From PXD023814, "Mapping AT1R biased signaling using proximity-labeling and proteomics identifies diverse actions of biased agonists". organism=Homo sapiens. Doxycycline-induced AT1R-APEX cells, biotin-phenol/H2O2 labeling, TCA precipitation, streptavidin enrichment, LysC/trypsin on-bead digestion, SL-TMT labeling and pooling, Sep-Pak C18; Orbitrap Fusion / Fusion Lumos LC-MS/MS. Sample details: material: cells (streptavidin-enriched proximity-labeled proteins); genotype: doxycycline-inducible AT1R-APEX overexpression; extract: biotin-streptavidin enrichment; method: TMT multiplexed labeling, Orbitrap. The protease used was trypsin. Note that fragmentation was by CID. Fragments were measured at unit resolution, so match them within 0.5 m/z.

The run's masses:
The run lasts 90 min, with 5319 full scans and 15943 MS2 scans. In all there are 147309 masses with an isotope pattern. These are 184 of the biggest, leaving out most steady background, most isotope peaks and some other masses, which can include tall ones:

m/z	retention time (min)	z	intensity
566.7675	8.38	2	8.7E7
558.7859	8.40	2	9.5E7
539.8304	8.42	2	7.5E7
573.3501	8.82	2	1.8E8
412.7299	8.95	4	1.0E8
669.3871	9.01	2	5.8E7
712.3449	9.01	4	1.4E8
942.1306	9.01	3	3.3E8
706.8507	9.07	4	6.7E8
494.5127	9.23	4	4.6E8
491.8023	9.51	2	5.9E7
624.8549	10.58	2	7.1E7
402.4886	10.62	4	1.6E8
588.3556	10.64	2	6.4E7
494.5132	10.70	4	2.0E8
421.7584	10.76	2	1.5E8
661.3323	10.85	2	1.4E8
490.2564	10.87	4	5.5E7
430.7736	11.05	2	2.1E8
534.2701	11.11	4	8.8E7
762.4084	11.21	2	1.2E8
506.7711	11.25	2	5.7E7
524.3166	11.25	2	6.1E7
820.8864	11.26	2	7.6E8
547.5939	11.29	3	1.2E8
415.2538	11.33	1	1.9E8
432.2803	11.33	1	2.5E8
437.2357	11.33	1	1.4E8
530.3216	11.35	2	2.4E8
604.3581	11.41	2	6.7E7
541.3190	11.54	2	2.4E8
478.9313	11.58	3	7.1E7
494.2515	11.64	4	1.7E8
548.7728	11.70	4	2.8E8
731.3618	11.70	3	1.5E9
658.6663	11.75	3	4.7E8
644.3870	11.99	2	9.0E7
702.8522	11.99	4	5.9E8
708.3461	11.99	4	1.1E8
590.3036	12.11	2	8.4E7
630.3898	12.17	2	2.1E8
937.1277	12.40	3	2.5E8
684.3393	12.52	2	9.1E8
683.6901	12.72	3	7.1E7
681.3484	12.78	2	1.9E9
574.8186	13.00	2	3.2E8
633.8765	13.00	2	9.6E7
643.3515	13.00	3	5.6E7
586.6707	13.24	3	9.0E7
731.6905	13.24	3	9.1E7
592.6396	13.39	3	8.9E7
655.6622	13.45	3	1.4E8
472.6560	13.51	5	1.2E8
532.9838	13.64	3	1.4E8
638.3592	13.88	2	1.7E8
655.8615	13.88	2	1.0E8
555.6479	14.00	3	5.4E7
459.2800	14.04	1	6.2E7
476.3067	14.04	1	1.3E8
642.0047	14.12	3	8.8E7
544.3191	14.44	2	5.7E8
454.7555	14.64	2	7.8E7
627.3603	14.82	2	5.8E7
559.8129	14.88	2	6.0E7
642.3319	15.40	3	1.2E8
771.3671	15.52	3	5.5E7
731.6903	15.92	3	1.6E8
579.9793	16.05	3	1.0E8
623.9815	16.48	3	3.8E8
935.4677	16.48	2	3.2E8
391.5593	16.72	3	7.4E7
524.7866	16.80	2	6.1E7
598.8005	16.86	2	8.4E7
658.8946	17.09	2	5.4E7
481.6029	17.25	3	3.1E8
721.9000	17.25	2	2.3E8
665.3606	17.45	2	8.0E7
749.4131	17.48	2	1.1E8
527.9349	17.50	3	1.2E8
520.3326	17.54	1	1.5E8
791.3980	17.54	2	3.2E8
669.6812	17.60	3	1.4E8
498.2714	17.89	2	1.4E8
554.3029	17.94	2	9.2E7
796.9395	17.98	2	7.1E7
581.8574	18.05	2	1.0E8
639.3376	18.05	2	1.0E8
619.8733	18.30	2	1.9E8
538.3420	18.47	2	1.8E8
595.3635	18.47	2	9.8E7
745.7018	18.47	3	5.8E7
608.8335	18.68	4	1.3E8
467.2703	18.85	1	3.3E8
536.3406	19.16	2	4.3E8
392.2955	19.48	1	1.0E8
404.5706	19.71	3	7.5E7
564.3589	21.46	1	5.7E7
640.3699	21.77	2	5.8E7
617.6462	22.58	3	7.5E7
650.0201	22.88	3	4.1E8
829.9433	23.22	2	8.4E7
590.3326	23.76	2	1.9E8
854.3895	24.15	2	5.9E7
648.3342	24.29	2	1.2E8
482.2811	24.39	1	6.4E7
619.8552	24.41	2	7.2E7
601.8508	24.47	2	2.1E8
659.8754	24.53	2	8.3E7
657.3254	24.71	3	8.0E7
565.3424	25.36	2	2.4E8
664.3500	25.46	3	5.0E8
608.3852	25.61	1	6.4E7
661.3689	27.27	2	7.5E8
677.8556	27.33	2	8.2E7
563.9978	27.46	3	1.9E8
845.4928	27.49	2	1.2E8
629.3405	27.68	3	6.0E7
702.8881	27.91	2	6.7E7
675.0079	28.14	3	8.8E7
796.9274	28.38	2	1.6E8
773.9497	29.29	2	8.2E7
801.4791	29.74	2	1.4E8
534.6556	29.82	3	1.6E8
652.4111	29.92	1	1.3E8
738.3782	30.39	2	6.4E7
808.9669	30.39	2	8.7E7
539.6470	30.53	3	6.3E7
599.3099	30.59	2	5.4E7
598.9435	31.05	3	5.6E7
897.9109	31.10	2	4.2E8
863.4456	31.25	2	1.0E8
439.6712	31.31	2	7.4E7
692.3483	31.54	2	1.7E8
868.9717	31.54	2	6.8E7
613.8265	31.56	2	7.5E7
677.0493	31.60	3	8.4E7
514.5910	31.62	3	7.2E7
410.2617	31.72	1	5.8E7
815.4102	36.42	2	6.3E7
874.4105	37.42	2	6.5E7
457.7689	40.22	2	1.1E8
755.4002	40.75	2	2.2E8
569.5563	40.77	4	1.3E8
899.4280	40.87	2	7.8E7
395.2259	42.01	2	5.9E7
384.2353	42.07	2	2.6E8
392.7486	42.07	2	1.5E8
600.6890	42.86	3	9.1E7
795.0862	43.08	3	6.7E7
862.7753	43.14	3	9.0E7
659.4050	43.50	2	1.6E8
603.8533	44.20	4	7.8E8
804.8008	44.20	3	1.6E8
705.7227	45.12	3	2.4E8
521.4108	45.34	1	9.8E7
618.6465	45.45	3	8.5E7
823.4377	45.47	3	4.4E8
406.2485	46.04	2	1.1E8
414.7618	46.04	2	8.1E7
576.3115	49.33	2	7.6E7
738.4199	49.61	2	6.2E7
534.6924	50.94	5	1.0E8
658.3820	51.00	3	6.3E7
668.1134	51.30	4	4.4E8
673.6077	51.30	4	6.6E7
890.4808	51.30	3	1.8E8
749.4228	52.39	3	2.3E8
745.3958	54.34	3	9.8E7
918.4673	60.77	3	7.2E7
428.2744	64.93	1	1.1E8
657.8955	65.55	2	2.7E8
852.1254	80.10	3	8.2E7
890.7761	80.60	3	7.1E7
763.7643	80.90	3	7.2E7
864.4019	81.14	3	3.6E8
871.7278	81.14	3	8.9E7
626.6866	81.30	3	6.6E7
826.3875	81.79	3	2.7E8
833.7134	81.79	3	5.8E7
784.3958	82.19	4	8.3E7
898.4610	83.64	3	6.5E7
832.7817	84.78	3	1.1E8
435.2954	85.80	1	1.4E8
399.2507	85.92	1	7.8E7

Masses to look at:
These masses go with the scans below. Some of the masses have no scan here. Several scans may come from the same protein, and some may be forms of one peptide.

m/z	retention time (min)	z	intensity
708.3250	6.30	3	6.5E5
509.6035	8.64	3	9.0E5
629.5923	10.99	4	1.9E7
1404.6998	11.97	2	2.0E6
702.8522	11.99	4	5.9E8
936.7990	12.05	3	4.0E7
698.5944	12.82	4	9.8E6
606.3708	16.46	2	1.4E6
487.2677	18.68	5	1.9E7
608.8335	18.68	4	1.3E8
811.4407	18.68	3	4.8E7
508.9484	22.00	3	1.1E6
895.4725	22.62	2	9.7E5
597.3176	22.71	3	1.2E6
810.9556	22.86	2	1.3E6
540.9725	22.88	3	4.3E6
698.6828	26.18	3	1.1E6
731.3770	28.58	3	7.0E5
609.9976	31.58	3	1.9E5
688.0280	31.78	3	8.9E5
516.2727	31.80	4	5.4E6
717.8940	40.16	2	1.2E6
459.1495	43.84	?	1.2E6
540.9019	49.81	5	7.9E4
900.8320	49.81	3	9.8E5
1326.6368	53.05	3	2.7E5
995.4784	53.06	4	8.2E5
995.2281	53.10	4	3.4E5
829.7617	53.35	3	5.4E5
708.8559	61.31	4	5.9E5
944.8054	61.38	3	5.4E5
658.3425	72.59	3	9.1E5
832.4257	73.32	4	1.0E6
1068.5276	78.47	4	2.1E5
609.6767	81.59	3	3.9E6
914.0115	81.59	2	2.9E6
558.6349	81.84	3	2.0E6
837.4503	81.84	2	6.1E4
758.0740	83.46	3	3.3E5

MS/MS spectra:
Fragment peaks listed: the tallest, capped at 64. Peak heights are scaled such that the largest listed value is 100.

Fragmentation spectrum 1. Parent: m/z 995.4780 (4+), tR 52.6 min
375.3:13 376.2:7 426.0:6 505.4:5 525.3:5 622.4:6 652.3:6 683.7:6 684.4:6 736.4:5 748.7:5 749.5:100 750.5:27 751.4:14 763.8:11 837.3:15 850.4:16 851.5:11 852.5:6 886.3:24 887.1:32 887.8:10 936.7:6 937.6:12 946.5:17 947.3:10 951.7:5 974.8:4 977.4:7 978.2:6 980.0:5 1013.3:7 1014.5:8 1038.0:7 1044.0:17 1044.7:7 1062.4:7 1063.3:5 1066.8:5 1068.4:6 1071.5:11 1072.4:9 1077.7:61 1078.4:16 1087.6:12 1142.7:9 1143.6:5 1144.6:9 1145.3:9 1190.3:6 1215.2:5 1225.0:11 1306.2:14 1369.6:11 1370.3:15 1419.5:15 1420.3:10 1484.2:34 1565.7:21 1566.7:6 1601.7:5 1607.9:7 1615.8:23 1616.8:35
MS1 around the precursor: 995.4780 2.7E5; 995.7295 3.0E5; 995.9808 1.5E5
Matched peaks: 375.3 = y4++ | 505.4 = y2 | 525.3 = b9++ | 622.4 = b4 | 652.3 = y3 | 683.7 = b12++ | 749.5 = y4 | 750.5 = y4 isotope | 763.8 = b13++ | 837.3 = b14++ | 850.4 = y5 | 851.5 = y5 isotope | 887.1 = b15++ | 937.6 = b16++ | 1013.3 = y6 | 1078.4 = b19-H2O++ | 1087.6 = b19++ | 1142.7 = y7 | 1143.6 = y7 isotope | 1145.3 = b20++ or y18-NH3++ | 1215.2 = b22-H2O++ | 1369.6 = y9 or b24++ | 1419.5 = b25++ | 1565.7 = b27++ | 1615.8 = b28++ or y11-H2O | 1616.8 = y11-NH3
Possible sequences:
1. [TMT6plex]-AHIAN[Deamidated]PSGASTEC[Carbamidomethyl]FVTDNADGTYQVEYTPFEK[TMT6plex] - possible, 55%
2. [TMT6plex]-AHIANPSGASTEC[Carbamidomethyl]FVTDNADGTYQVEYTPFEK[TMT6plex] isolated at M+1 - unlikely, 10%
From: Filamin-B (FLNB, O75369), if the peptide is right

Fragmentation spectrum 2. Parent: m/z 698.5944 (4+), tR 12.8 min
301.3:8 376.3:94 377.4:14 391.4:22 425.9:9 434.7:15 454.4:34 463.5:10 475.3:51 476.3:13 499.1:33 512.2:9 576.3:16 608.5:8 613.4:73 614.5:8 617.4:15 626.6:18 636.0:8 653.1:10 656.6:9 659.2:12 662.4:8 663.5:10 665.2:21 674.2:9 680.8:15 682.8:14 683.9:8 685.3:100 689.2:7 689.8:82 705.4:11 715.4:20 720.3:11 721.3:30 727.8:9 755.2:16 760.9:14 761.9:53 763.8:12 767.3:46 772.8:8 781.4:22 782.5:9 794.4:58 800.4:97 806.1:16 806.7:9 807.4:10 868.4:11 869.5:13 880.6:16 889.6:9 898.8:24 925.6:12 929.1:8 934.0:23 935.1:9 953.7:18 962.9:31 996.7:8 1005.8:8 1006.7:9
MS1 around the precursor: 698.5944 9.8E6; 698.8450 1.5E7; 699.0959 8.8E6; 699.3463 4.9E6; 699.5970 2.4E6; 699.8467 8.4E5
Matched peaks: 301.3 = b1 | 376.3 = y1 | 377.4 = y1 isotope | 475.3 = y2 | 476.3 = y2 isotope | 512.2 = b3 | 576.3 = y3 | 613.4 = b4 | 614.5 = b4 isotope | 626.6 = y10++ | 663.5 = y4 | 705.4 = b14++ | 720.3 = y5 | 761.9 = b15-H2O++ | 781.4 = b6 | 782.5 = b6 isotope | 807.4 = y6 | 868.4 = b7 | 869.5 = b17-H2O++ | 898.8 = y16++ | 929.1 = b18++ | 934.0 = y17++ | 962.9 = y18++ | 1005.8 = y19++
Possible sequences:
1. [TMT6plex]-APNTPASGAN[Ammonia-loss]GDGSMSQTQSGSTVK[TMT6plex] - likely, 65%
From: Protease 1 (P15636, Achromobacter lyticus), a common contaminant, if the peptide is right

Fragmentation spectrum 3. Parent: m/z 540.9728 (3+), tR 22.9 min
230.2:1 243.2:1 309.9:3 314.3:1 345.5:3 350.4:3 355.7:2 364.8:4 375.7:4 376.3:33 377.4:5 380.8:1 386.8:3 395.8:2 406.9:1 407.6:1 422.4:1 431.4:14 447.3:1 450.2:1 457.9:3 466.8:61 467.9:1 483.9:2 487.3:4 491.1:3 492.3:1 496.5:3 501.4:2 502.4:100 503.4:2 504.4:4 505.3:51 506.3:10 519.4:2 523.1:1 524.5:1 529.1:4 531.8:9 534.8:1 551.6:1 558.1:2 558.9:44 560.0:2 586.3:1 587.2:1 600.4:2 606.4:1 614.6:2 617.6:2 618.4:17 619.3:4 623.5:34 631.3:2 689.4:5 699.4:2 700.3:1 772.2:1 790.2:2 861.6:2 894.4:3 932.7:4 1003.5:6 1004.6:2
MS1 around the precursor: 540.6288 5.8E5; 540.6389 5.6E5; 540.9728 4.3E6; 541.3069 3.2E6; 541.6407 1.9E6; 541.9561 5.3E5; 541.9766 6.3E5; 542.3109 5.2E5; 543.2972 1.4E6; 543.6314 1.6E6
Matched peaks: 309.9 = y3++ | 376.3 = y1 | 377.4 = y1 isotope | 386.8 = b5-H2O++ | 395.8 = b5++ | 431.4 = b6++ | 466.8 = b7++ | 487.3 = y2-H2O | 502.4 = b8++ | 505.3 = y2 | 506.3 = y2 isotope | 558.9 = b9++ | 618.4 = y3 | 619.3 = y3 isotope | 623.5 = b10++ | 689.4 = y4 | 1003.5 = b8 | 1004.6 = b8 isotope
Possible sequences:
1. [TMT6plex]-ATVC[Carbamidomethyl]EAAALEK[TMT6plex] - confident, 99%
From: Palmitoyltransferase ZDHHC18 (ZDHHC18, Q9NUE0)

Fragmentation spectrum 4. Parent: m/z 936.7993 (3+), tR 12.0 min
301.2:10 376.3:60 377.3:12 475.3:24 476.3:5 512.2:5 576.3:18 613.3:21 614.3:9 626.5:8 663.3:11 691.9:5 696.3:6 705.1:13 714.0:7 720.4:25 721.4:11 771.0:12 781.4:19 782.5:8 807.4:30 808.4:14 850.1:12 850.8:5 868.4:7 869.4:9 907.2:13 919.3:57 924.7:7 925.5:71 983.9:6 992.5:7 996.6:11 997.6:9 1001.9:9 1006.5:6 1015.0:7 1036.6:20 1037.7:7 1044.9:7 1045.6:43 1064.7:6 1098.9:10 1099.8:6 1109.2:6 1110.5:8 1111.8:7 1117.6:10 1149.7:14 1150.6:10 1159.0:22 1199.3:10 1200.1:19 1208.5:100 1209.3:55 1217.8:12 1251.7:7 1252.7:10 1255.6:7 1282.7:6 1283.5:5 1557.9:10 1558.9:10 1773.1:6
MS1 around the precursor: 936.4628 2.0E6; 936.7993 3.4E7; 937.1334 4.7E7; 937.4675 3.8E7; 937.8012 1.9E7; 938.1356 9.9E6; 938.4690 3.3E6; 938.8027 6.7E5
Matched peaks: 301.2 = b1 | 376.3 = y1 | 377.3 = y1 isotope | 475.3 = y2 | 476.3 = y2 isotope | 512.2 = b3 | 576.3 = y3 | 613.3 = b4 | 614.3 = b4 isotope | 626.5 = y10++ | 663.3 = y4 | 691.9 = y11++ | 705.1 = b14-H2O++ | 714.0 = b14++ | 720.4 = y5 | 721.4 = y5 isotope | 781.4 = b6 | 782.5 = b6 isotope | 807.4 = y6 | 808.4 = y6 isotope | 850.1 = y15++ | 868.4 = b7 | 907.2 = y16++ | 925.5 = b8 | 992.5 = b19-H2O++ | 996.6 = b9 | 1001.9 = b19++ | 1015.0 = y19++ | 1036.6 = y8 | 1037.7 = y8 isotope | 1044.9 = b20++ | 1098.9 = y21++ | 1110.5 = b10 | 1159.0 = b23-H2O++ or b23-NH3++ | 1208.5 = b24-H2O++ | 1251.7 = y10 | 1282.7 = b12 | 1283.5 = b12 isotope
Possible sequences:
1. [TMT6plex]-APNTPASGANGDGSMSQTQSGSTVK[TMT6plex] - confident, 99%
From: Protease 1 (P15636, Achromobacter lyticus), a common contaminant

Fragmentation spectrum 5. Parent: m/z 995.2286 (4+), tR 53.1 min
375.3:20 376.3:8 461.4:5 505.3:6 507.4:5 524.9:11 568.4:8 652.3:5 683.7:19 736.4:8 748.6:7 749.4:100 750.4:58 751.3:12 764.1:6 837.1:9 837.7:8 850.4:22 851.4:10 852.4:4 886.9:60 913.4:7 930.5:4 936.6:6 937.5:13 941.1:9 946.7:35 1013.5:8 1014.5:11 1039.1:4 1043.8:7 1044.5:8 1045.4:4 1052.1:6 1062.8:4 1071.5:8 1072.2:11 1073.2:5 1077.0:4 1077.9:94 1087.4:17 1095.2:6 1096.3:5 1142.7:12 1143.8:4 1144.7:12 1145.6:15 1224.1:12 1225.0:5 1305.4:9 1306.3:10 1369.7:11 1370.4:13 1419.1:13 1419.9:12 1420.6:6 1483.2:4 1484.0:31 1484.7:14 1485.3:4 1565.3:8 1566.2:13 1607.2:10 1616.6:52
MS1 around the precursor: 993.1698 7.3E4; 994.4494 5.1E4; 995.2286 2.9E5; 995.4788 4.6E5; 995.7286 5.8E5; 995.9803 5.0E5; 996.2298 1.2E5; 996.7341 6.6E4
Matched peaks: 375.3 = y4++ | 505.3 = y2 | 507.4 = y6++ | 524.9 = b9++ | 568.4 = b10++ | 652.3 = y3 | 683.7 = b12++ | 736.4 = b5 | 749.4 = y4 | 750.4 = y4 isotope | 837.1 = b14++ | 850.4 = y5 | 851.4 = y5 isotope | 886.9 = b15++ | 1013.5 = y6 | 1044.5 = y16-H2O++ | 1077.9 = b19-H2O++ | 1087.4 = b19++ | 1095.2 = y17-H2O++ | 1142.7 = y7 | 1143.8 = y7 isotope | 1144.7 = b20++ or y18-H2O++ | 1305.4 = b23++ | 1369.7 = y9 | 1419.1 = b25++ | 1483.2 = b26++
Possible sequences:
1. [TMT6plex]-AHIANPSGASTEC[Carbamidomethyl]FVTDNADGTYQVEYTPFEK[TMT6plex] - confident, 99%
From: Filamin-B (FLNB, O75369)

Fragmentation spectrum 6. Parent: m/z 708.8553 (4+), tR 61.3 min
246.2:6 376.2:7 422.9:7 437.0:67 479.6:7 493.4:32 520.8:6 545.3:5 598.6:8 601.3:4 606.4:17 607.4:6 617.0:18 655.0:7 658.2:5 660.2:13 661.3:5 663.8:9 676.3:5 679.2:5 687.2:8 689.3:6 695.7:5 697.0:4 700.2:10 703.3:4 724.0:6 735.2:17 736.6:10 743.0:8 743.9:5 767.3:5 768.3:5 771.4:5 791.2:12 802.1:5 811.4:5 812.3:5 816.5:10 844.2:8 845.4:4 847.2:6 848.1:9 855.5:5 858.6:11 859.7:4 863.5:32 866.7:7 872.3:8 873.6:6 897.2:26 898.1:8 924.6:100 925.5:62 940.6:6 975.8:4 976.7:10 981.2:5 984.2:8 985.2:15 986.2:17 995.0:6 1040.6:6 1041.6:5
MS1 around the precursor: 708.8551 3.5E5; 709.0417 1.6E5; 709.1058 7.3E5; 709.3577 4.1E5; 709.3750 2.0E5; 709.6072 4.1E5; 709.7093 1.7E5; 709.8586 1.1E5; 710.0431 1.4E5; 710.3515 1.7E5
Matched peaks: 437.0 = b5++ | 493.4 = b6++ | 606.4 = b3 | 607.4 = b3 isotope | 660.2 = y6 | 661.3 = y6 isotope | 700.2 = y19+++ or b10-H2O++ | 735.2 = b4 | 743.0 = y20+++ | 791.2 = b11++ or y15-H2O++ | 844.2 = y8 | 845.4 = y8 isotope | 872.3 = b5 | 897.2 = b13++ | 924.6 = y17++ | 985.2 = b6 | 986.2 = b15-H2O++ | 995.0 = b15++
Possible sequences:
1. [TMT6plex]-FNDEHIPESPYLVPVIAPSDDAR with a sodium ion in place of a proton (+21.982 Da); the site is not settled - probable, 90%
From: Filamin-B (FLNB, O75369)

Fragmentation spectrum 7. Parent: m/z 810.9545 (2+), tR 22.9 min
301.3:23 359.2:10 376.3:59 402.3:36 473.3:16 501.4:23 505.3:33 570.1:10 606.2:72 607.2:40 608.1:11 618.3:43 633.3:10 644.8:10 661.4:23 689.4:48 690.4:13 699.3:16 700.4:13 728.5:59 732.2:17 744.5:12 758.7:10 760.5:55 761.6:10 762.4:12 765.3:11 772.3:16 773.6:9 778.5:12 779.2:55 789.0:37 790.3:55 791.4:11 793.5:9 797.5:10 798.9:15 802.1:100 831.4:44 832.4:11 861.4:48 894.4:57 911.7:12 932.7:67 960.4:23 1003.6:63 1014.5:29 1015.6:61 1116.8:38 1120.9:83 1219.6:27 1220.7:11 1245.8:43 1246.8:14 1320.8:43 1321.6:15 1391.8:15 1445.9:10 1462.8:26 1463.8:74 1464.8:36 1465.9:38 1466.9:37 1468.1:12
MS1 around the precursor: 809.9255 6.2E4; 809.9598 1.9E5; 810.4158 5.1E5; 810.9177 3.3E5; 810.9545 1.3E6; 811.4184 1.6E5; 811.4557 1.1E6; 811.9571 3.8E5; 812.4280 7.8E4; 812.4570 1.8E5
Same neutral mass as scan 3, in a different charge state and at about the same time. Shared peaks include scan 3's b8, y1, y2, y3 and y4.
Matched peaks: 301.3 = b1 | 376.3 = y1 | 402.3 = b2 | 473.3 = a3 | 501.4 = b3 | 505.3 = y2 | 618.3 = y3 | 633.3 = a4 | 661.4 = b4 | 689.4 = y4 | 690.4 = y4 isotope | 760.5 = y5 | 761.6 = y5 isotope | 762.4 = a5 | 772.3 = b5-H2O | 790.3 = b5 | 791.4 = b5 isotope | 802.1 = parent-H2O++ | 831.4 = y6 | 832.4 = y6 isotope | 861.4 = b6 | 932.7 = b7 | 960.4 = y7 | 1003.6 = b8 | 1116.8 = b9 | 1120.9 = y8 | 1219.6 = y9 | 1220.7 = y9 isotope | 1245.8 = b10 | 1246.8 = b10 isotope | 1320.8 = y10 | 1321.6 = y10 isotope
Possible sequences:
1. [TMT6plex]-ATVC[Carbamidomethyl]EAAALEK[TMT6plex] - confident, 99%
From: Palmitoyltransferase ZDHHC18 (ZDHHC18, Q9NUE0)

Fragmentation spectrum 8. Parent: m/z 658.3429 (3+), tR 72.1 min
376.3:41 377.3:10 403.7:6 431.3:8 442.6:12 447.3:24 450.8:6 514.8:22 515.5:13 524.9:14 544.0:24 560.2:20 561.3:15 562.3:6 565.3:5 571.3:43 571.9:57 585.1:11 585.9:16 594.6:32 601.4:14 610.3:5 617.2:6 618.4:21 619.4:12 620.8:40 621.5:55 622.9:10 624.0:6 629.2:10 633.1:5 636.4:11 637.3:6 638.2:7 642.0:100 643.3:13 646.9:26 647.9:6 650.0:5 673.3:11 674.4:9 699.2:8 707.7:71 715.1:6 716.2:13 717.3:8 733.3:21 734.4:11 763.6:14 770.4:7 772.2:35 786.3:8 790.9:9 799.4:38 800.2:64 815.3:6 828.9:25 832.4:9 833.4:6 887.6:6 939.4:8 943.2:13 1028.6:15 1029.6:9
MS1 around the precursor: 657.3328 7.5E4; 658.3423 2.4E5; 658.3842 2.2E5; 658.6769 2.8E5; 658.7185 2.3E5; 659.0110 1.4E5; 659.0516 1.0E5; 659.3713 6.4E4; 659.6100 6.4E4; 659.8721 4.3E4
Matched peaks: 431.3 = y4 | 544.0 = b8++ | 560.2 = y5 | 565.3 = b3 | 594.6 = b9++ | 618.4 = b4-H2O | 636.4 = b4 | 637.3 = b4 isotope | 642.0 = b10-H2O++ | 673.3 = y6 | 707.7 = b11++ | 772.2 = b12++ | 786.3 = y7 | 887.6 = y8 | 939.4 = b7
Possible sequences:
1. [TMT6plex]-ATYATSDFTLLELNNA - probable, 85%
From: Protease 1 (P15636, Achromobacter lyticus), a common contaminant

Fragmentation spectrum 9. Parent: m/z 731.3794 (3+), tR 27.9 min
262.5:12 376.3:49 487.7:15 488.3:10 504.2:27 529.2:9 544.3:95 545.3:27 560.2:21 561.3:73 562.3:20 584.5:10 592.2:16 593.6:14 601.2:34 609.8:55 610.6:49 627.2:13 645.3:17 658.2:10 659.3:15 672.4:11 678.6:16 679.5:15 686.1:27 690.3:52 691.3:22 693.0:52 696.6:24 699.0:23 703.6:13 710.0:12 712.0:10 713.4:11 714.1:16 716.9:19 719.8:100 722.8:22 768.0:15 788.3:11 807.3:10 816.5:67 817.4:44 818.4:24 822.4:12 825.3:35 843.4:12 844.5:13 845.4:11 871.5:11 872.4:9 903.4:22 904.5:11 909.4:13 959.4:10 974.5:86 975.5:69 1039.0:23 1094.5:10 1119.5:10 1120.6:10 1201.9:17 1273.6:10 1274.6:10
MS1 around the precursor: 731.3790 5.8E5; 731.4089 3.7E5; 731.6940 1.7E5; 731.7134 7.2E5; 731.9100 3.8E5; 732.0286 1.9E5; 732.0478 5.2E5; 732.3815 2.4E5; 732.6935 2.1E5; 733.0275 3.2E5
Matched peaks: 376.3 = y1 | 504.2 = y2 | 544.3 = b3 | 545.3 = b3 isotope | 561.3 = y3 | 562.3 = y3 isotope | 609.8 = y9++ | 645.3 = y10++ | 690.3 = y4 | 691.3 = y4 isotope | 788.3 = b5 | 807.3 = b13-H2O++ | 816.5 = b13++ | 818.4 = y5 | 825.3 = y13++ | 903.4 = b6 | 904.5 = b6 isotope | 909.4 = b15++ | 974.5 = b7 | 975.5 = b7 isotope | 1273.6 = b10 | 1274.6 = b10 isotope
Possible sequences:
1. [TMT6plex]-NSLPFDAPDSTQEGQK[TMT6plex] - confident, 99%
From: Hyccin 2 (HYCC2, Q8IXS8)

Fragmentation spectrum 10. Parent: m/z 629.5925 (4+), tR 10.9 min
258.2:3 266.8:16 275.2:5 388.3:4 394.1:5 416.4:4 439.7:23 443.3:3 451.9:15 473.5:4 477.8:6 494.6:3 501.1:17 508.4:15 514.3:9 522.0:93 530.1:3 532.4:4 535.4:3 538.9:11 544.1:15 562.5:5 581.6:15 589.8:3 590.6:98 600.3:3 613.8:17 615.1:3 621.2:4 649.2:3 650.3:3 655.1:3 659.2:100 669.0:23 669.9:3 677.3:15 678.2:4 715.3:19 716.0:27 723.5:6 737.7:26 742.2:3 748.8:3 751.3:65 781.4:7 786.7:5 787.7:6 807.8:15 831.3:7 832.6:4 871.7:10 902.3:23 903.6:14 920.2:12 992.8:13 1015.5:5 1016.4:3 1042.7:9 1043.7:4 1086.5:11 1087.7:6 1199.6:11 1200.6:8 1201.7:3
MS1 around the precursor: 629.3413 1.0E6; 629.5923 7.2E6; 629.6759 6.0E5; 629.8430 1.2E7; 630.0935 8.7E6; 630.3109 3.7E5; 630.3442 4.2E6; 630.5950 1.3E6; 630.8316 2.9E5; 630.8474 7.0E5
Matched peaks: 266.8 = y2++ | 451.9 = b8++ | 501.1 = y11+++ | 508.4 = b9++ | 514.3 = b4 | 522.0 = y7++ | 532.4 = y2 | 538.9 = y12+++ | 544.1 = b10++ | 581.6 = y14+++ | 590.6 = y8++ | 600.3 = b11++ | 613.8 = y15+++ | 659.2 = b5-H2O or y9++ | 669.0 = b12++ | 677.3 = b5 | 678.2 = b5 isotope | 715.3 = y10++ or y4-NH3 | 737.7 = b13++ | 751.3 = y11++ | 807.8 = y12++ | 831.3 = b7 | 871.7 = y14++ | 902.3 = b8 | 920.2 = y15++ | 992.8 = b18++ or y16-H2O++ | 1015.5 = b9 | 1016.4 = b9 isotope | 1042.7 = y7 | 1043.7 = y7 isotope | 1086.5 = b10 | 1087.7 = b10 isotope | 1199.6 = b11 | 1200.6 = b11 isotope
Possible sequences:
1. RDQNYPGAIAIHHPNVAEK[TMT6plex]R - confident, 99%
From: Protease 1 (P15636, Achromobacter lyticus), a common contaminant

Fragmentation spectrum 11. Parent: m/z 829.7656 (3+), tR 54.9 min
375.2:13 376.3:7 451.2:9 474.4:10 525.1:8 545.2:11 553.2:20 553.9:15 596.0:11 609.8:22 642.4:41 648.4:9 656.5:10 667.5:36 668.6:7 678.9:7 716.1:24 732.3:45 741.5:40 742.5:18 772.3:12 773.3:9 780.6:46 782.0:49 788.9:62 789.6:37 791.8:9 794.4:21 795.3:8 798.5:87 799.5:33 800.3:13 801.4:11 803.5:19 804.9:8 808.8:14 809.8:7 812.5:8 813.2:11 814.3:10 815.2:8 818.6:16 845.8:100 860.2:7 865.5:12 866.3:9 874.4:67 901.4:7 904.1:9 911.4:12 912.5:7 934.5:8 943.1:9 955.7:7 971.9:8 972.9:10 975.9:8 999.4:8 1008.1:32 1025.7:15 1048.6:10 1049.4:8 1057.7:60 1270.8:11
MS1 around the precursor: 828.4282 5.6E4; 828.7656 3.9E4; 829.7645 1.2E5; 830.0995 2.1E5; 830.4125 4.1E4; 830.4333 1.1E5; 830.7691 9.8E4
Matched peaks: 375.2 = y3 | 451.2 = b5++ | 474.4 = y4 | 525.1 = b6++ | 545.2 = y5 | 553.2 = b7++ | 609.8 = b8++ | 667.5 = b9++ | 732.3 = b10++ | 741.5 = y7 | 742.5 = y7 isotope | 788.9 = b11++ | 794.4 = y15++ | 798.5 = y8 | 799.5 = y8 isotope | 845.8 = b12++ | 874.4 = b13++ | 901.4 = b5 | 911.4 = y9 | 912.5 = y9 isotope | 971.9 = b15++ | 1025.7 = y10 | 1048.6 = b6 | 1049.4 = b6 isotope
Possible sequences:
1. [TMT6plex]-EHQNYFGIDENLGPVAVSIR - confident, 99%
From: Signal-induced proliferation-associated 1-like protein 2 (SIPA1L2, Q9P2F8)

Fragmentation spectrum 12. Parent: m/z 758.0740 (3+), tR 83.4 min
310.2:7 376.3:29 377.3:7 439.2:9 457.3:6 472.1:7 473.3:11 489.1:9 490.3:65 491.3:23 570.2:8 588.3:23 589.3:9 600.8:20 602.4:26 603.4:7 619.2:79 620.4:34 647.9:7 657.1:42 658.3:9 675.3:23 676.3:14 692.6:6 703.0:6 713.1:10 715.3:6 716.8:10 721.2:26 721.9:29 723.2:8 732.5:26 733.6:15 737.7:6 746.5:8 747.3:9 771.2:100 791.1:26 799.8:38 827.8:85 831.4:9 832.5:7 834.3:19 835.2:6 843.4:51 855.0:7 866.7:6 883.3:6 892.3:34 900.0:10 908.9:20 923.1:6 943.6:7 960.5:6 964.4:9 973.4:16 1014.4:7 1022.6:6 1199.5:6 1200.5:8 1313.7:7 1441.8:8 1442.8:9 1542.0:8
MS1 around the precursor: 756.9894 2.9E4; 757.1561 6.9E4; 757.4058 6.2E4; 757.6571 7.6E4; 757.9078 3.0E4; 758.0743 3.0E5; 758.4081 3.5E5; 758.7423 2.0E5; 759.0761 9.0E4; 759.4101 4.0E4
Matched peaks: 376.3 = y1 | 377.3 = y1 isotope | 439.2 = b4-H2O | 457.3 = b4 | 473.3 = y2-NH3 | 490.3 = y2 | 491.3 = y2 isotope | 570.2 = b5-H2O | 588.3 = b5 | 589.3 = b5 isotope | 602.4 = y3-NH3 | 603.4 = y3-NH3 isotope | 619.2 = y3 | 647.9 = b12-H2O++ | 657.1 = b12++ | 675.3 = b6 | 721.2 = b13++ | 732.5 = y4 | 733.6 = y4 isotope | 771.2 = b14++ | 799.8 = y12++ | 827.8 = b15++ | 831.4 = y5 | 843.4 = y13++ | 892.3 = b16++ | 900.0 = y14-NH3++ or y14-H2O++ | 908.9 = y14++ | 943.6 = y6-NH3 | 960.5 = y6 | 973.4 = y15++ | 1014.4 = b9 | 1022.6 = y16++ | 1199.5 = b11 | 1441.8 = b13
Possible sequences:
1. EVVEMSPLENAIEVLENK[TMT6plex] - probable, 90%
From: Dedicator of cytokinesis protein 4 (DOCK4, Q8N1I0)

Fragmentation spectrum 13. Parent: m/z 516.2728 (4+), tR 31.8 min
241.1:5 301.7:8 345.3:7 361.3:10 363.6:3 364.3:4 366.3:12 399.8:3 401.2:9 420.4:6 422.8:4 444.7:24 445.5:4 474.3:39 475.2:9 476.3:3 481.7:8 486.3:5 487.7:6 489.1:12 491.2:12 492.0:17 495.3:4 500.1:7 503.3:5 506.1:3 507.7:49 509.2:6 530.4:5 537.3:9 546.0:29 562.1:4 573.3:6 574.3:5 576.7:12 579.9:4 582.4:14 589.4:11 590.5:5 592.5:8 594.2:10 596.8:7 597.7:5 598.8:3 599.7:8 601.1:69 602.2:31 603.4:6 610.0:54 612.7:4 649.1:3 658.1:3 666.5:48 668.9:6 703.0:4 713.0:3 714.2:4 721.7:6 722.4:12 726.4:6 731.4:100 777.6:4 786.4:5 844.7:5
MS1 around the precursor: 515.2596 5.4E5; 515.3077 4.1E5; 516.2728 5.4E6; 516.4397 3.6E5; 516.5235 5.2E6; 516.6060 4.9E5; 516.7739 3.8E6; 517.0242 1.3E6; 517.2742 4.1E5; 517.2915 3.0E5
Matched peaks: 345.3 = y3 | 361.3 = b1 | 366.3 = b4++ | 420.4 = y7++ | 444.7 = y11+++ | 474.3 = y4 or b2 | 489.1 = y8++ | 492.0 = b10+++ | 546.0 = y9++ | 589.4 = y5 | 590.5 = y5 isotope | 610.0 = y10++ | 666.5 = y11++ | 668.9 = b9++ | 726.4 = y6 | 731.4 = b4 or y12++
Possible sequences:
1. [TMT6plex]-MIQELQNHIHDEGLR - confident, 99%
From: Cullin-2 (CUL2, Q13617)

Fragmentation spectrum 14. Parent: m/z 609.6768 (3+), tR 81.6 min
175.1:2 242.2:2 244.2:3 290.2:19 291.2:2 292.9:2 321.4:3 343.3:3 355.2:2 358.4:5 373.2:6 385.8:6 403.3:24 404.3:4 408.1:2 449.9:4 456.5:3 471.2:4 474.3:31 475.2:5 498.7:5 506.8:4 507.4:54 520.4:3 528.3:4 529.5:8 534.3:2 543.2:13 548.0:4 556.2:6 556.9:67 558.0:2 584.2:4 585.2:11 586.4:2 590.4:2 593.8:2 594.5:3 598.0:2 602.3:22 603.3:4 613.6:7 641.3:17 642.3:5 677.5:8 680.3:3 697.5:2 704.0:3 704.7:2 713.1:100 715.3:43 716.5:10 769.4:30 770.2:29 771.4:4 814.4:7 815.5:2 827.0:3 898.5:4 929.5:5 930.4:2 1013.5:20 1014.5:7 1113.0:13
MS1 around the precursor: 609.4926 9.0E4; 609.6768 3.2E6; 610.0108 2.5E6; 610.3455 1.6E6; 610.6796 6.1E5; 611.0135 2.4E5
Matched peaks: 175.1 = y1 | 290.2 = y2 | 343.3 = b1 | 358.4 = y6++ | 403.3 = y3 | 404.3 = y3 isotope | 471.2 = b2 | 474.3 = y4 | 475.2 = y4 isotope | 507.4 = b7++ | 528.3 = b3 | 529.5 = y9++ | 556.9 = b8++ | 584.2 = y5-H2O | 593.8 = y10++ | 602.3 = y5 | 603.3 = y5 isotope | 641.3 = b4 | 642.3 = b4 isotope | 677.5 = b10++ | 713.1 = b11++ | 715.3 = y6 | 716.5 = y6 isotope | 769.4 = b12++ | 814.4 = y7 | 815.5 = y7 isotope | 827.0 = b13++ | 898.5 = b6 | 929.5 = y8 | 930.4 = y8 isotope | 1013.5 = b7 | 1014.5 = b7 isotope
Possible sequences:
1. [TMT6plex]-LQGLEQDVLQAIDR - confident, 99%
From: NCK-interacting protein with SH3 domain (NCKIPSD, Q9NZQ3)

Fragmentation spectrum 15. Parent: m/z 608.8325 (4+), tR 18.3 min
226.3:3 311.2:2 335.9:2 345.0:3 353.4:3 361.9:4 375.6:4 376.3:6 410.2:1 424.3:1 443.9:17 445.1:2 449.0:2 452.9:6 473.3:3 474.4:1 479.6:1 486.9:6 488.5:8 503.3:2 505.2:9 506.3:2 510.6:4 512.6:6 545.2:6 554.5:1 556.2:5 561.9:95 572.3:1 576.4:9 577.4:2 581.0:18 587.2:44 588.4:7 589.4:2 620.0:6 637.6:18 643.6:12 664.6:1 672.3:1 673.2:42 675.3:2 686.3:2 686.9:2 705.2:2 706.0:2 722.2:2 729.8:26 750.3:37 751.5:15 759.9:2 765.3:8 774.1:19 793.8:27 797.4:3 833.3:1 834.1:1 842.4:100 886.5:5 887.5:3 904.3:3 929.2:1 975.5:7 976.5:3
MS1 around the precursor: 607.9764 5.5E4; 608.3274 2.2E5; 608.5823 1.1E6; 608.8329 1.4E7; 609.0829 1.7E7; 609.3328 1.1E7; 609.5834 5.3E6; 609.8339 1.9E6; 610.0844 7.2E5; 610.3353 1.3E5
Matched peaks: 345.0 = b1 | 376.3 = y1 | 443.9 = y6++ | 473.3 = b2 | 488.5 = b7++ or y2-NH3 | 505.2 = y2 | 506.3 = y2 isotope | 561.9 = y14+++ | 576.4 = y3 | 577.4 = y3 isotope | 587.2 = b3 | 588.4 = b3 isotope | 637.6 = y9++ | 643.6 = b16+++ | 673.2 = y10++ | 675.3 = y4 | 729.8 = y11++ | 750.3 = b4 | 774.1 = b12++ | 793.8 = y13++ | 842.4 = y14++ | 904.3 = b6 | 975.5 = b7 | 976.5 = b7 isotope
Possible sequences:
1. [TMT6plex]-DQNYPGAIAIHHPNVAEK[TMT6plex] - confident, 99%
From: Protease 1 (P15636, Achromobacter lyticus), a common contaminant

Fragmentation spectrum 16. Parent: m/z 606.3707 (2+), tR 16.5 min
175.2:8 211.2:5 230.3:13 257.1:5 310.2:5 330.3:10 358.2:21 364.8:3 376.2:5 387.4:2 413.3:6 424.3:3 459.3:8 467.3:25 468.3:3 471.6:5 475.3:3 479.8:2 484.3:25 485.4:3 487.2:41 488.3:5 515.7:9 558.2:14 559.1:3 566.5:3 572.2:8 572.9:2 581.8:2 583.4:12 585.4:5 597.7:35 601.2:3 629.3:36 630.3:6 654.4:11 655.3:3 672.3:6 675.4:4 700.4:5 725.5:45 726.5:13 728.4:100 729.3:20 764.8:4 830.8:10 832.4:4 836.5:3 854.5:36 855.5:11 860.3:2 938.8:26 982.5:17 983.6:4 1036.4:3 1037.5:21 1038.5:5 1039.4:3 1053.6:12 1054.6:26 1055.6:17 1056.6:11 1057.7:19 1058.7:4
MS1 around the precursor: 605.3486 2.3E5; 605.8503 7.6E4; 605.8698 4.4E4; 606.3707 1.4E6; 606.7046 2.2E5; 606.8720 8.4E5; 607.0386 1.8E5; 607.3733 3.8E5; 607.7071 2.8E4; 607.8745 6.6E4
Matched peaks: 175.2 = y1 | 257.1 = y2-NH3 | 330.3 = a1 | 358.2 = b1 | 459.3 = a2 | 467.3 = y4-NH3 | 468.3 = y4-NH3 isotope | 484.3 = y4 | 485.4 = y4 isotope | 487.2 = b2 | 488.3 = b2 isotope | 558.2 = b3 | 559.1 = b3 isotope | 583.4 = y5 | 597.7 = parent-H2O++ | 629.3 = b4 | 630.3 = b4 isotope | 654.4 = y6 | 655.3 = y6 isotope | 700.4 = a5 | 725.5 = y7 | 726.5 = y7 isotope | 728.4 = b5 | 729.3 = b5 isotope | 836.5 = y8-H2O | 854.5 = y8 | 855.5 = y8 isotope | 1037.5 = b8 | 1038.5 = b8 isotope
Possible sequences:
1. [TMT6plex]-QEAAVPLVR - confident, 99%
From: Ras GTPase-activating protein 3 (RASA3, Q14644)

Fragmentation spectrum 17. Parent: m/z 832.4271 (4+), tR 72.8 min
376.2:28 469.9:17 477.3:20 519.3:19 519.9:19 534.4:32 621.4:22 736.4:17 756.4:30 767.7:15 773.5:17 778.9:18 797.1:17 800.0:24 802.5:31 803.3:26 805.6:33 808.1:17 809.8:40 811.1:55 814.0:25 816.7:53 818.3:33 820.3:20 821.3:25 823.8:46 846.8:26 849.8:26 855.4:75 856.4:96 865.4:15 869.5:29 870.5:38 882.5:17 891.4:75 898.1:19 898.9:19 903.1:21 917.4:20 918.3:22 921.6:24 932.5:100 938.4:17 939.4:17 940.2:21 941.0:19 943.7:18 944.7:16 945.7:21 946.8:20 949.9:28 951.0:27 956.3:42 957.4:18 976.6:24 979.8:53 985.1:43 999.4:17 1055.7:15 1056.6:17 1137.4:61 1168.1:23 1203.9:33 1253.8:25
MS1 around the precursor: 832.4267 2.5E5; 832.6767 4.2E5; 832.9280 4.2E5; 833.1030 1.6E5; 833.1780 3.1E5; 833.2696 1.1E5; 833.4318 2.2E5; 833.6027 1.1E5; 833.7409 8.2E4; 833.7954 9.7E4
Matched peaks: 376.2 = y1 | 477.3 = y2 | 534.4 = y3 | 621.4 = y4 | 736.4 = y5 | 756.4 = b6 | 855.4 = y16++ | 869.5 = b7 | 891.4 = y17++ | 938.4 = b8-H2O | 956.3 = b8 | 957.4 = b8 isotope | 999.4 = y19++ | 1055.7 = b9
Possible sequences:
1. [TMT6plex]-VGEAGLLSVDC[Carbamidomethyl]SEAGPGALGLEAVSDSGTK[TMT6plex] + a sodium ion in place of a proton (+21.982 Da) (site open) - possible, 40%
From: Filamin-B (FLNB, O75369), if the peptide is right

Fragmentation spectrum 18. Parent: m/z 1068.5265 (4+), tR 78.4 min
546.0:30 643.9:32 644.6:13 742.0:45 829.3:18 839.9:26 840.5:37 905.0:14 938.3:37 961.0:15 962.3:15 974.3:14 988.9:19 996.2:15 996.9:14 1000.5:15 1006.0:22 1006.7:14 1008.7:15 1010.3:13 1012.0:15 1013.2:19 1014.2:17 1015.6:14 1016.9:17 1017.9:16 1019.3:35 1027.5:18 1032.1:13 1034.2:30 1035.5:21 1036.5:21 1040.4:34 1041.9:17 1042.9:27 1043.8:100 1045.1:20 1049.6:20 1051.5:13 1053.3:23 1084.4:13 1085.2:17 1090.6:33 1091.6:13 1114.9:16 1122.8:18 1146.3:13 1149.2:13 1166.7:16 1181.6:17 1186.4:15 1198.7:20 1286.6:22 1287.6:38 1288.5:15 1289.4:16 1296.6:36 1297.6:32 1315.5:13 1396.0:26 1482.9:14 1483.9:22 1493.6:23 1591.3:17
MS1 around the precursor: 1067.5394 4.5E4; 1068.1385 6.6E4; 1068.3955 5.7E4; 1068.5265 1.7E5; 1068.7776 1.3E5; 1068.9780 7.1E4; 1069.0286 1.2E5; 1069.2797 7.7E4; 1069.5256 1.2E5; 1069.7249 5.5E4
Matched peaks: 546.0 = y10++ | 643.9 = y12++ | 742.0 = y14++ | 938.3 = y18++ | 1034.2 = y20-H2O++ | 1042.9 = y20++ | 1090.6 = y10 | 1091.6 = y10 isotope | 1186.4 = b9 or y23++ | 1198.7 = b20++ | 1286.6 = y12 | 1287.6 = b22-H2O++ or a10 | 1296.6 = b22++ | 1315.5 = b10 | 1482.9 = y14 | 1483.9 = b26-H2O++
Possible sequences:
1. [TMT6plex]-C[Carbamidomethyl]STSETSGFENQVNEQSAPLPVPVPVPVPSYGGEEPVR isolated at M+1 - possible, 60%
From: Dedicator of cytokinesis protein 4 (DOCK4, Q8N1I0), if the peptide is right

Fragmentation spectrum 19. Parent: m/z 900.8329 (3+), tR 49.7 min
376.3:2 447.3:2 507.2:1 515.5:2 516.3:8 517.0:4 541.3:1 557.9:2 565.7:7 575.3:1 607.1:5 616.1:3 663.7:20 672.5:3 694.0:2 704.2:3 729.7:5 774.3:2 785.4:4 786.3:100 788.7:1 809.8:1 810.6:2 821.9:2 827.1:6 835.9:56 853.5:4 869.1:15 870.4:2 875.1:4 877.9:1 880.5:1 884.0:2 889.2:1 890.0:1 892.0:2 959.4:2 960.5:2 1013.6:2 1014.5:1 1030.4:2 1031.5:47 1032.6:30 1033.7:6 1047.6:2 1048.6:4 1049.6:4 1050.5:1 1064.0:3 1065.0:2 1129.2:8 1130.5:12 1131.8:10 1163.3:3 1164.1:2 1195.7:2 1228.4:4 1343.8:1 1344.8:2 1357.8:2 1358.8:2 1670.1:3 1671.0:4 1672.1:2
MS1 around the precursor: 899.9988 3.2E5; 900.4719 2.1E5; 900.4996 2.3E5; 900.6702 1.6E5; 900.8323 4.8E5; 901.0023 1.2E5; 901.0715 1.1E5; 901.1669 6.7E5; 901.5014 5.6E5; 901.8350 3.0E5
Matched peaks: 376.3 = y1 | 447.3 = y2 | 516.3 = y7++ | 663.7 = b12-H2O++ or b12-NH3++ | 672.5 = b12++ | 704.2 = y4 | 786.3 = y12++ or b14++ | 835.9 = y13++ or b15++ | 875.1 = b16-H2O++ | 959.4 = b8 | 1031.5 = y7 | 1032.6 = y7 isotope | 1130.5 = y8 | 1163.3 = b21++ | 1343.8 = b12 | 1670.1 = b15
Possible sequences:
1. [TMT6plex]-ASTDVAGQAVTINLVPTEEQAK[TMT6plex] - confident, 99%
From: Inactive tyrosine-protein kinase PEAK1 (PEAK1, Q9H792)

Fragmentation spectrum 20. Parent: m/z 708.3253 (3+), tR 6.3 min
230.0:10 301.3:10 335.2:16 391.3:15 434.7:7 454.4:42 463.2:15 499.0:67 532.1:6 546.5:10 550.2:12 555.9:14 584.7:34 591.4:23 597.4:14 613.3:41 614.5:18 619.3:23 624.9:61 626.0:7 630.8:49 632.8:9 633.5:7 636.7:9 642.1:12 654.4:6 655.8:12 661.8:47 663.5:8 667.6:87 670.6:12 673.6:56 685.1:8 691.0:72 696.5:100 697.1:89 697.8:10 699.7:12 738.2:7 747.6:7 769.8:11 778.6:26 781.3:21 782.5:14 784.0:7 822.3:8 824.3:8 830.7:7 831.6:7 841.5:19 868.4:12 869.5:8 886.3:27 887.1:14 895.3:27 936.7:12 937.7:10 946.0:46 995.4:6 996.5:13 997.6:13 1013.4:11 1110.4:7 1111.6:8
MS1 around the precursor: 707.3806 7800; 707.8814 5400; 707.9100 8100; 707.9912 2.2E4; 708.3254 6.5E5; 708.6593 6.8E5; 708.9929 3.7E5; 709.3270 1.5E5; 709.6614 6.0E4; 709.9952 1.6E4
Against scan 4, this peptide measures about 685.42 Da lighter. Recurring here: that scan's b1, b4, b6, b7 and b9.
Matched peaks: 301.3 = b1 | 335.2 = y3 | 434.7 = b7++ | 463.2 = y4 | 499.0 = b9++ | 532.1 = y5-H2O | 550.2 = y5 | 555.9 = b10++ | 584.7 = b11++ | 613.3 = b4 | 614.5 = b4 isotope | 632.8 = b12-H2O++ | 642.1 = b12++ | 670.6 = b13++ | 697.1 = y6 | 778.6 = b15-H2O++ | 781.3 = b6 | 824.3 = y8-NH3 | 830.7 = b16++ | 841.5 = y8 | 868.4 = b7 | 869.5 = b7 isotope | 895.3 = b17++ | 936.7 = b18-H2O++ | 995.4 = y10-H2O | 996.5 = b9 | 1013.4 = y10
Possible sequences:
1. [TMT6plex]-APNTPASGANGDGSM[Oxidation]SQTQS - confident, 99%
From: Protease 1 (P15636, Achromobacter lyticus), a common contaminant

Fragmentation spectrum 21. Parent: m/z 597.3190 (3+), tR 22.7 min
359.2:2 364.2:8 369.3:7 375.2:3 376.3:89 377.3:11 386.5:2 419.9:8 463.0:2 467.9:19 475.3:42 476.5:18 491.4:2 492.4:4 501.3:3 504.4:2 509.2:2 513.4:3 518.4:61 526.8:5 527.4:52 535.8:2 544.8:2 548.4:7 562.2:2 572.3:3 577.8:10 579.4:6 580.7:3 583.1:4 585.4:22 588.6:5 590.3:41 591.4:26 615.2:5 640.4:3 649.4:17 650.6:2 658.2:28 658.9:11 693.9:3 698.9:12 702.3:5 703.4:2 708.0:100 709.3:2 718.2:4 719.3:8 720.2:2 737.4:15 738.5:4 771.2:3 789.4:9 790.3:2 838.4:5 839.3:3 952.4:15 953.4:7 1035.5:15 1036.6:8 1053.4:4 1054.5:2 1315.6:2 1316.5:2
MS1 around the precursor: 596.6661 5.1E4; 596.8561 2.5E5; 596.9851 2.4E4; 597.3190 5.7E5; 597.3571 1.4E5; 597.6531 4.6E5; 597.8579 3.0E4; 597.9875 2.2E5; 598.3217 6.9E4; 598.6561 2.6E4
Matched peaks: 369.3 = y4++ | 376.3 = y1 | 377.3 = y1 isotope | 419.9 = y5++ | 467.9 = b6-H2O++ | 475.3 = y2 | 501.3 = y6++ | 518.4 = b7-H2O++ | 527.4 = b7++ | 535.8 = y7-H2O++ | 572.3 = y3-H2O | 579.4 = y8-H2O++ | 590.3 = y3 | 615.2 = b3 | 649.4 = b9-H2O++ | 658.2 = b9++ | 698.9 = b10-H2O++ | 702.3 = b4 | 703.4 = b4 isotope | 708.0 = b10++ | 737.4 = y4 | 738.5 = y4 isotope | 789.4 = b5 | 790.3 = b5 isotope | 838.4 = y5 | 839.3 = y5 isotope | 952.4 = b6 | 953.4 = b6 isotope | 1035.5 = b7-H2O | 1036.6 = b7-H2O isotope | 1053.4 = b7 | 1054.5 = b7 isotope | 1315.6 = b9 | 1316.5 = b9 isotope
Possible sequences:
1. [TMT6plex]-EQQSSYTFDVK[TMT6plex] - confident, 99%
From: Protocadherin-9 (PCDH9, Q9HC56)

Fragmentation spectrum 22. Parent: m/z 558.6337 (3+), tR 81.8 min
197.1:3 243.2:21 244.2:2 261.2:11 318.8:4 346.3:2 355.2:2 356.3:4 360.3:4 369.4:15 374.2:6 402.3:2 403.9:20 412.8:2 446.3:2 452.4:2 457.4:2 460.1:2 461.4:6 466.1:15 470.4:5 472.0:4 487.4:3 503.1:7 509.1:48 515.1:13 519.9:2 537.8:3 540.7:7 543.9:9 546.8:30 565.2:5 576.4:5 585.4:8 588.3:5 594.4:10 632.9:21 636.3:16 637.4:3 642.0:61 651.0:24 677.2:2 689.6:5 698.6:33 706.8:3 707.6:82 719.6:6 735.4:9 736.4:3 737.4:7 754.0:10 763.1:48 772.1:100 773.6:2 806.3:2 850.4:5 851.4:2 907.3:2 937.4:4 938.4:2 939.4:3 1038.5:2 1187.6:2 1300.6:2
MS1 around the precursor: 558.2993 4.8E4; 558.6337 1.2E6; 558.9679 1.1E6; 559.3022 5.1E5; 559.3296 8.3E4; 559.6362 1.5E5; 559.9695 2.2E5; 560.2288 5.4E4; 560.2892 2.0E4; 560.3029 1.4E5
Relative to scan 8, the neutral mass is about 299.13 Da lighter. The peaks in common include that scan's b3, b4, b7, b8++, b9++, b11++ and b12++. Moved by the same mass: that scan's y5 to 261.2 (y2 here), y7 to 487.4 (y4 here), y8 to 588.3 (y5 here).
Matched peaks: 243.2 = y2-H2O | 261.2 = y2 | 356.3 = y3-H2O | 369.4 = b5++ | 402.3 = b2 | 403.9 = b6-H2O++ | 412.8 = b6++ | 470.4 = b7++ | 487.4 = y4 | 543.9 = b8++ | 565.2 = b3 | 585.4 = b9-H2O++ | 588.3 = y5 | 594.4 = b9++ | 636.3 = b4 | 637.4 = b4 isotope | 642.0 = b10-H2O++ | 651.0 = b10++ | 698.6 = b11-H2O++ | 707.6 = b11++ | 735.4 = y6 | 736.4 = y6 isotope | 737.4 = b5 | 763.1 = b12-H2O++ | 772.1 = b12++ | 850.4 = y7 | 851.4 = y7 isotope | 937.4 = y8 | 938.4 = y8 isotope | 939.4 = b7 | 1038.5 = y9 | 1187.6 = b9 | 1300.6 = b10
Possible sequences:
1. [TMT6plex]-ATYATSDFTLLEL - probable, 90%
From: Protease 1 (P15636, Achromobacter lyticus), a common contaminant

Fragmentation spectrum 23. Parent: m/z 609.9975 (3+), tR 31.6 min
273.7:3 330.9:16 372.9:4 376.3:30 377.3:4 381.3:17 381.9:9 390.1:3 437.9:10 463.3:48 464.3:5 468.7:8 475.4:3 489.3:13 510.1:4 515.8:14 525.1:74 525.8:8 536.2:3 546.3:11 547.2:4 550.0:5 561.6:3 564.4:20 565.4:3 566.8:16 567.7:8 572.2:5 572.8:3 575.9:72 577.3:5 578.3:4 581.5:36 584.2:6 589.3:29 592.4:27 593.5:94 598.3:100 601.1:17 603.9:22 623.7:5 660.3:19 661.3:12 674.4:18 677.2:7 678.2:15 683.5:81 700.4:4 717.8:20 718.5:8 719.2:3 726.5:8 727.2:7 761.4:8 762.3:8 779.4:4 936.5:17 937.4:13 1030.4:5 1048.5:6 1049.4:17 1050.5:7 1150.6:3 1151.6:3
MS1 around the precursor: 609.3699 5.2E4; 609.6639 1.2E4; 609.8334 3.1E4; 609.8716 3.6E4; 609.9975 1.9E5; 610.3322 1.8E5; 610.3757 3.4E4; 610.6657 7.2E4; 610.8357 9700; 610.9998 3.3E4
Matched peaks: 376.3 = y1 | 377.3 = y1 isotope | 437.9 = y6-H2O++ | 463.3 = y2 | 464.3 = y2 isotope | 468.7 = b6++ | 525.1 = b7++ | 546.3 = y3-H2O or b3-NH3 | 564.4 = y3 | 565.4 = y3 isotope | 566.8 = b8-H2O++ or y8-H2O++ | 575.9 = y8++ or b8++ | 660.3 = b4-H2O or y4-H2O | 674.4 = b10-H2O++ | 678.2 = b4 or y4 | 683.5 = b10++ | 717.8 = b11-H2O++ | 761.4 = y5-H2O | 779.4 = y5 | 936.5 = b6 | 937.4 = b6 isotope | 1049.4 = b7 | 1050.5 = b7 isotope
Possible sequences:
1. [TMT6plex]-SVFDEELTNTSK[TMT6plex] - confident, 99%
From: Probable ATP-dependent RNA helicase DDX27 (DDX27, Q96GQ7)

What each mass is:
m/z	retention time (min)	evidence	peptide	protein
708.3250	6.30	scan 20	[TMT6plex]-APNTPASGANGDGSM[Oxidation]SQTQS	Protease 1 (P15636) of Achromobacter lyticus, a contaminant
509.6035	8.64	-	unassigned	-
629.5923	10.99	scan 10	RDQNYPGAIAIHHPNVAEK[TMT6plex]R	Protease 1 (P15636) of Achromobacter lyticus, a contaminant
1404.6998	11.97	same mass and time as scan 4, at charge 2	[TMT6plex]-APNTPASGANGDGSMSQTQSGSTVK[TMT6plex]	Protease 1 (P15636) of Achromobacter lyticus, a contaminant
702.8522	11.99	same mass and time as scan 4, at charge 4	[TMT6plex]-APNTPASGANGDGSMSQTQSGSTVK[TMT6plex]	Protease 1 (P15636) of Achromobacter lyticus, a contaminant
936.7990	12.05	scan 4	[TMT6plex]-APNTPASGANGDGSMSQTQSGSTVK[TMT6plex]	Protease 1 (P15636) of Achromobacter lyticus, a contaminant
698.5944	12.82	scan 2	[TMT6plex]-APNTPASGAN[Ammonia-loss]GDGSMSQTQSGSTVK[TMT6plex] (uncertain)	Protease 1 (P15636) of Achromobacter lyticus, a contaminant, if the peptide is right
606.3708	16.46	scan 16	[TMT6plex]-QEAAVPLVR	RASA3
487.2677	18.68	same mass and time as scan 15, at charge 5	[TMT6plex]-DQNYPGAIAIHHPNVAEK[TMT6plex]	Protease 1 (P15636) of Achromobacter lyticus, a contaminant
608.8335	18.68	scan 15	[TMT6plex]-DQNYPGAIAIHHPNVAEK[TMT6plex]	Protease 1 (P15636) of Achromobacter lyticus, a contaminant
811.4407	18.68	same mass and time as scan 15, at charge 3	[TMT6plex]-DQNYPGAIAIHHPNVAEK[TMT6plex]	Protease 1 (P15636) of Achromobacter lyticus, a contaminant
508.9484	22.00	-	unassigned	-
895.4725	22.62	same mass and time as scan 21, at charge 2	[TMT6plex]-EQQSSYTFDVK[TMT6plex]	PCDH9
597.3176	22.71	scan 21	[TMT6plex]-EQQSSYTFDVK[TMT6plex]	PCDH9
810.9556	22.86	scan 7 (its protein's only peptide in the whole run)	[TMT6plex]-ATVC[Carbamidomethyl]EAAALEK[TMT6plex]	ZDHHC18 (rests on one peptide)
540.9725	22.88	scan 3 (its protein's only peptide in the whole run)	[TMT6plex]-ATVC[Carbamidomethyl]EAAALEK[TMT6plex]	ZDHHC18 (rests on one peptide)
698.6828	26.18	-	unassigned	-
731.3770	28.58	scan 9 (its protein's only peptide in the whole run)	[TMT6plex]-NSLPFDAPDSTQEGQK[TMT6plex]	HYCC2 (rests on one peptide)
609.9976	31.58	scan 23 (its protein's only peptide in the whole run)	[TMT6plex]-SVFDEELTNTSK[TMT6plex]	DDX27 (rests on one peptide)
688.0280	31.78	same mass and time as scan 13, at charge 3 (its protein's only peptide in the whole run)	[TMT6plex]-MIQELQNHIHDEGLR	CUL2 (rests on one peptide)
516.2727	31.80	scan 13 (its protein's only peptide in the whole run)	[TMT6plex]-MIQELQNHIHDEGLR	CUL2 (rests on one peptide)
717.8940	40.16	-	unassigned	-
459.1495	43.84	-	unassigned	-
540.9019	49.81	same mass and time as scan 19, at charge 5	[TMT6plex]-ASTDVAGQAVTINLVPTEEQAK[TMT6plex]	PEAK1
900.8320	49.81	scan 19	[TMT6plex]-ASTDVAGQAVTINLVPTEEQAK[TMT6plex]	PEAK1
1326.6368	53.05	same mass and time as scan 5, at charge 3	[TMT6plex]-AHIANPSGASTEC[Carbamidomethyl]FVTDNADGTYQVEYTPFEK[TMT6plex]	FLNB
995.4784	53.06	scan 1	[TMT6plex]-AHIAN[Deamidated]PSGASTEC[Carbamidomethyl]FVTDNADGTYQVEYTPFEK[TMT6plex] (uncertain)	FLNB, if the peptide is right
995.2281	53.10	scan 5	[TMT6plex]-AHIANPSGASTEC[Carbamidomethyl]FVTDNADGTYQVEYTPFEK[TMT6plex]	FLNB
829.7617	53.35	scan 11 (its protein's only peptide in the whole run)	[TMT6plex]-EHQNYFGIDENLGPVAVSIR	SIPA1L2 (rests on one peptide)
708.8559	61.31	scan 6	[TMT6plex]-FNDEHIPESPYLVPVIAPSDDAR with a sodium ion in place of a proton (+21.982 Da) (unlocalised)	FLNB
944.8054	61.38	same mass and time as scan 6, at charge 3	[TMT6plex]-FNDEHIPESPYLVPVIAPSDDAR plus a sodium ion in place of a proton (+21.982 Da), site not determined	FLNB
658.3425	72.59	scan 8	[TMT6plex]-ATYATSDFTLLELNNA	Protease 1 (P15636) of Achromobacter lyticus, a contaminant
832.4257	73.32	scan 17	[TMT6plex]-VGEAGLLSVDC[Carbamidomethyl]SEAGPGALGLEAVSDSGTK[TMT6plex], carrying a sodium ion in place of a proton (+21.982 Da) at an undetermined site (only a guess)	FLNB, if the peptide is right
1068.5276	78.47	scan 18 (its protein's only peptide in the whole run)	[TMT6plex]-C[Carbamidomethyl]STSETSGFENQVNEQSAPLPVPVPVPVPSYGGEEPVR isolated at M+1 (uncertain)	DOCK4, if the peptide is right (rests on one peptide)
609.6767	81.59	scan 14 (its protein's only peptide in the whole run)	[TMT6plex]-LQGLEQDVLQAIDR	NCKIPSD (rests on one peptide)
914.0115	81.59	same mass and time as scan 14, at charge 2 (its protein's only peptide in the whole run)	[TMT6plex]-LQGLEQDVLQAIDR	NCKIPSD (rests on one peptide)
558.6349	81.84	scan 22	[TMT6plex]-ATYATSDFTLLEL	Protease 1 (P15636) of Achromobacter lyticus, a contaminant
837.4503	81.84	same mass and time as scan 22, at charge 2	[TMT6plex]-ATYATSDFTLLEL	Protease 1 (P15636) of Achromobacter lyticus, a contaminant
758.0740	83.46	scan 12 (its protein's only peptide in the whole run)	EVVEMSPLENAIEVLENK[TMT6plex]	DOCK4 (rests on one peptide)

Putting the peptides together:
- Scans 4, 8, 10, 15, 20 and 22: 6 peptides of Protease 1 (P15636, Achromobacter lyticus), a common contaminant. These scans cover residues 287-327 and 342-361 of its 653 residues. Scan 2 may belong here too.
- Scans 5 and 6: 2 peptides of Filamin-B (FLNB, O75369). These scans cover residues 1268-1299 and 2266-2288 of its 2602 residues. Scans 1 and 17 may belong here too.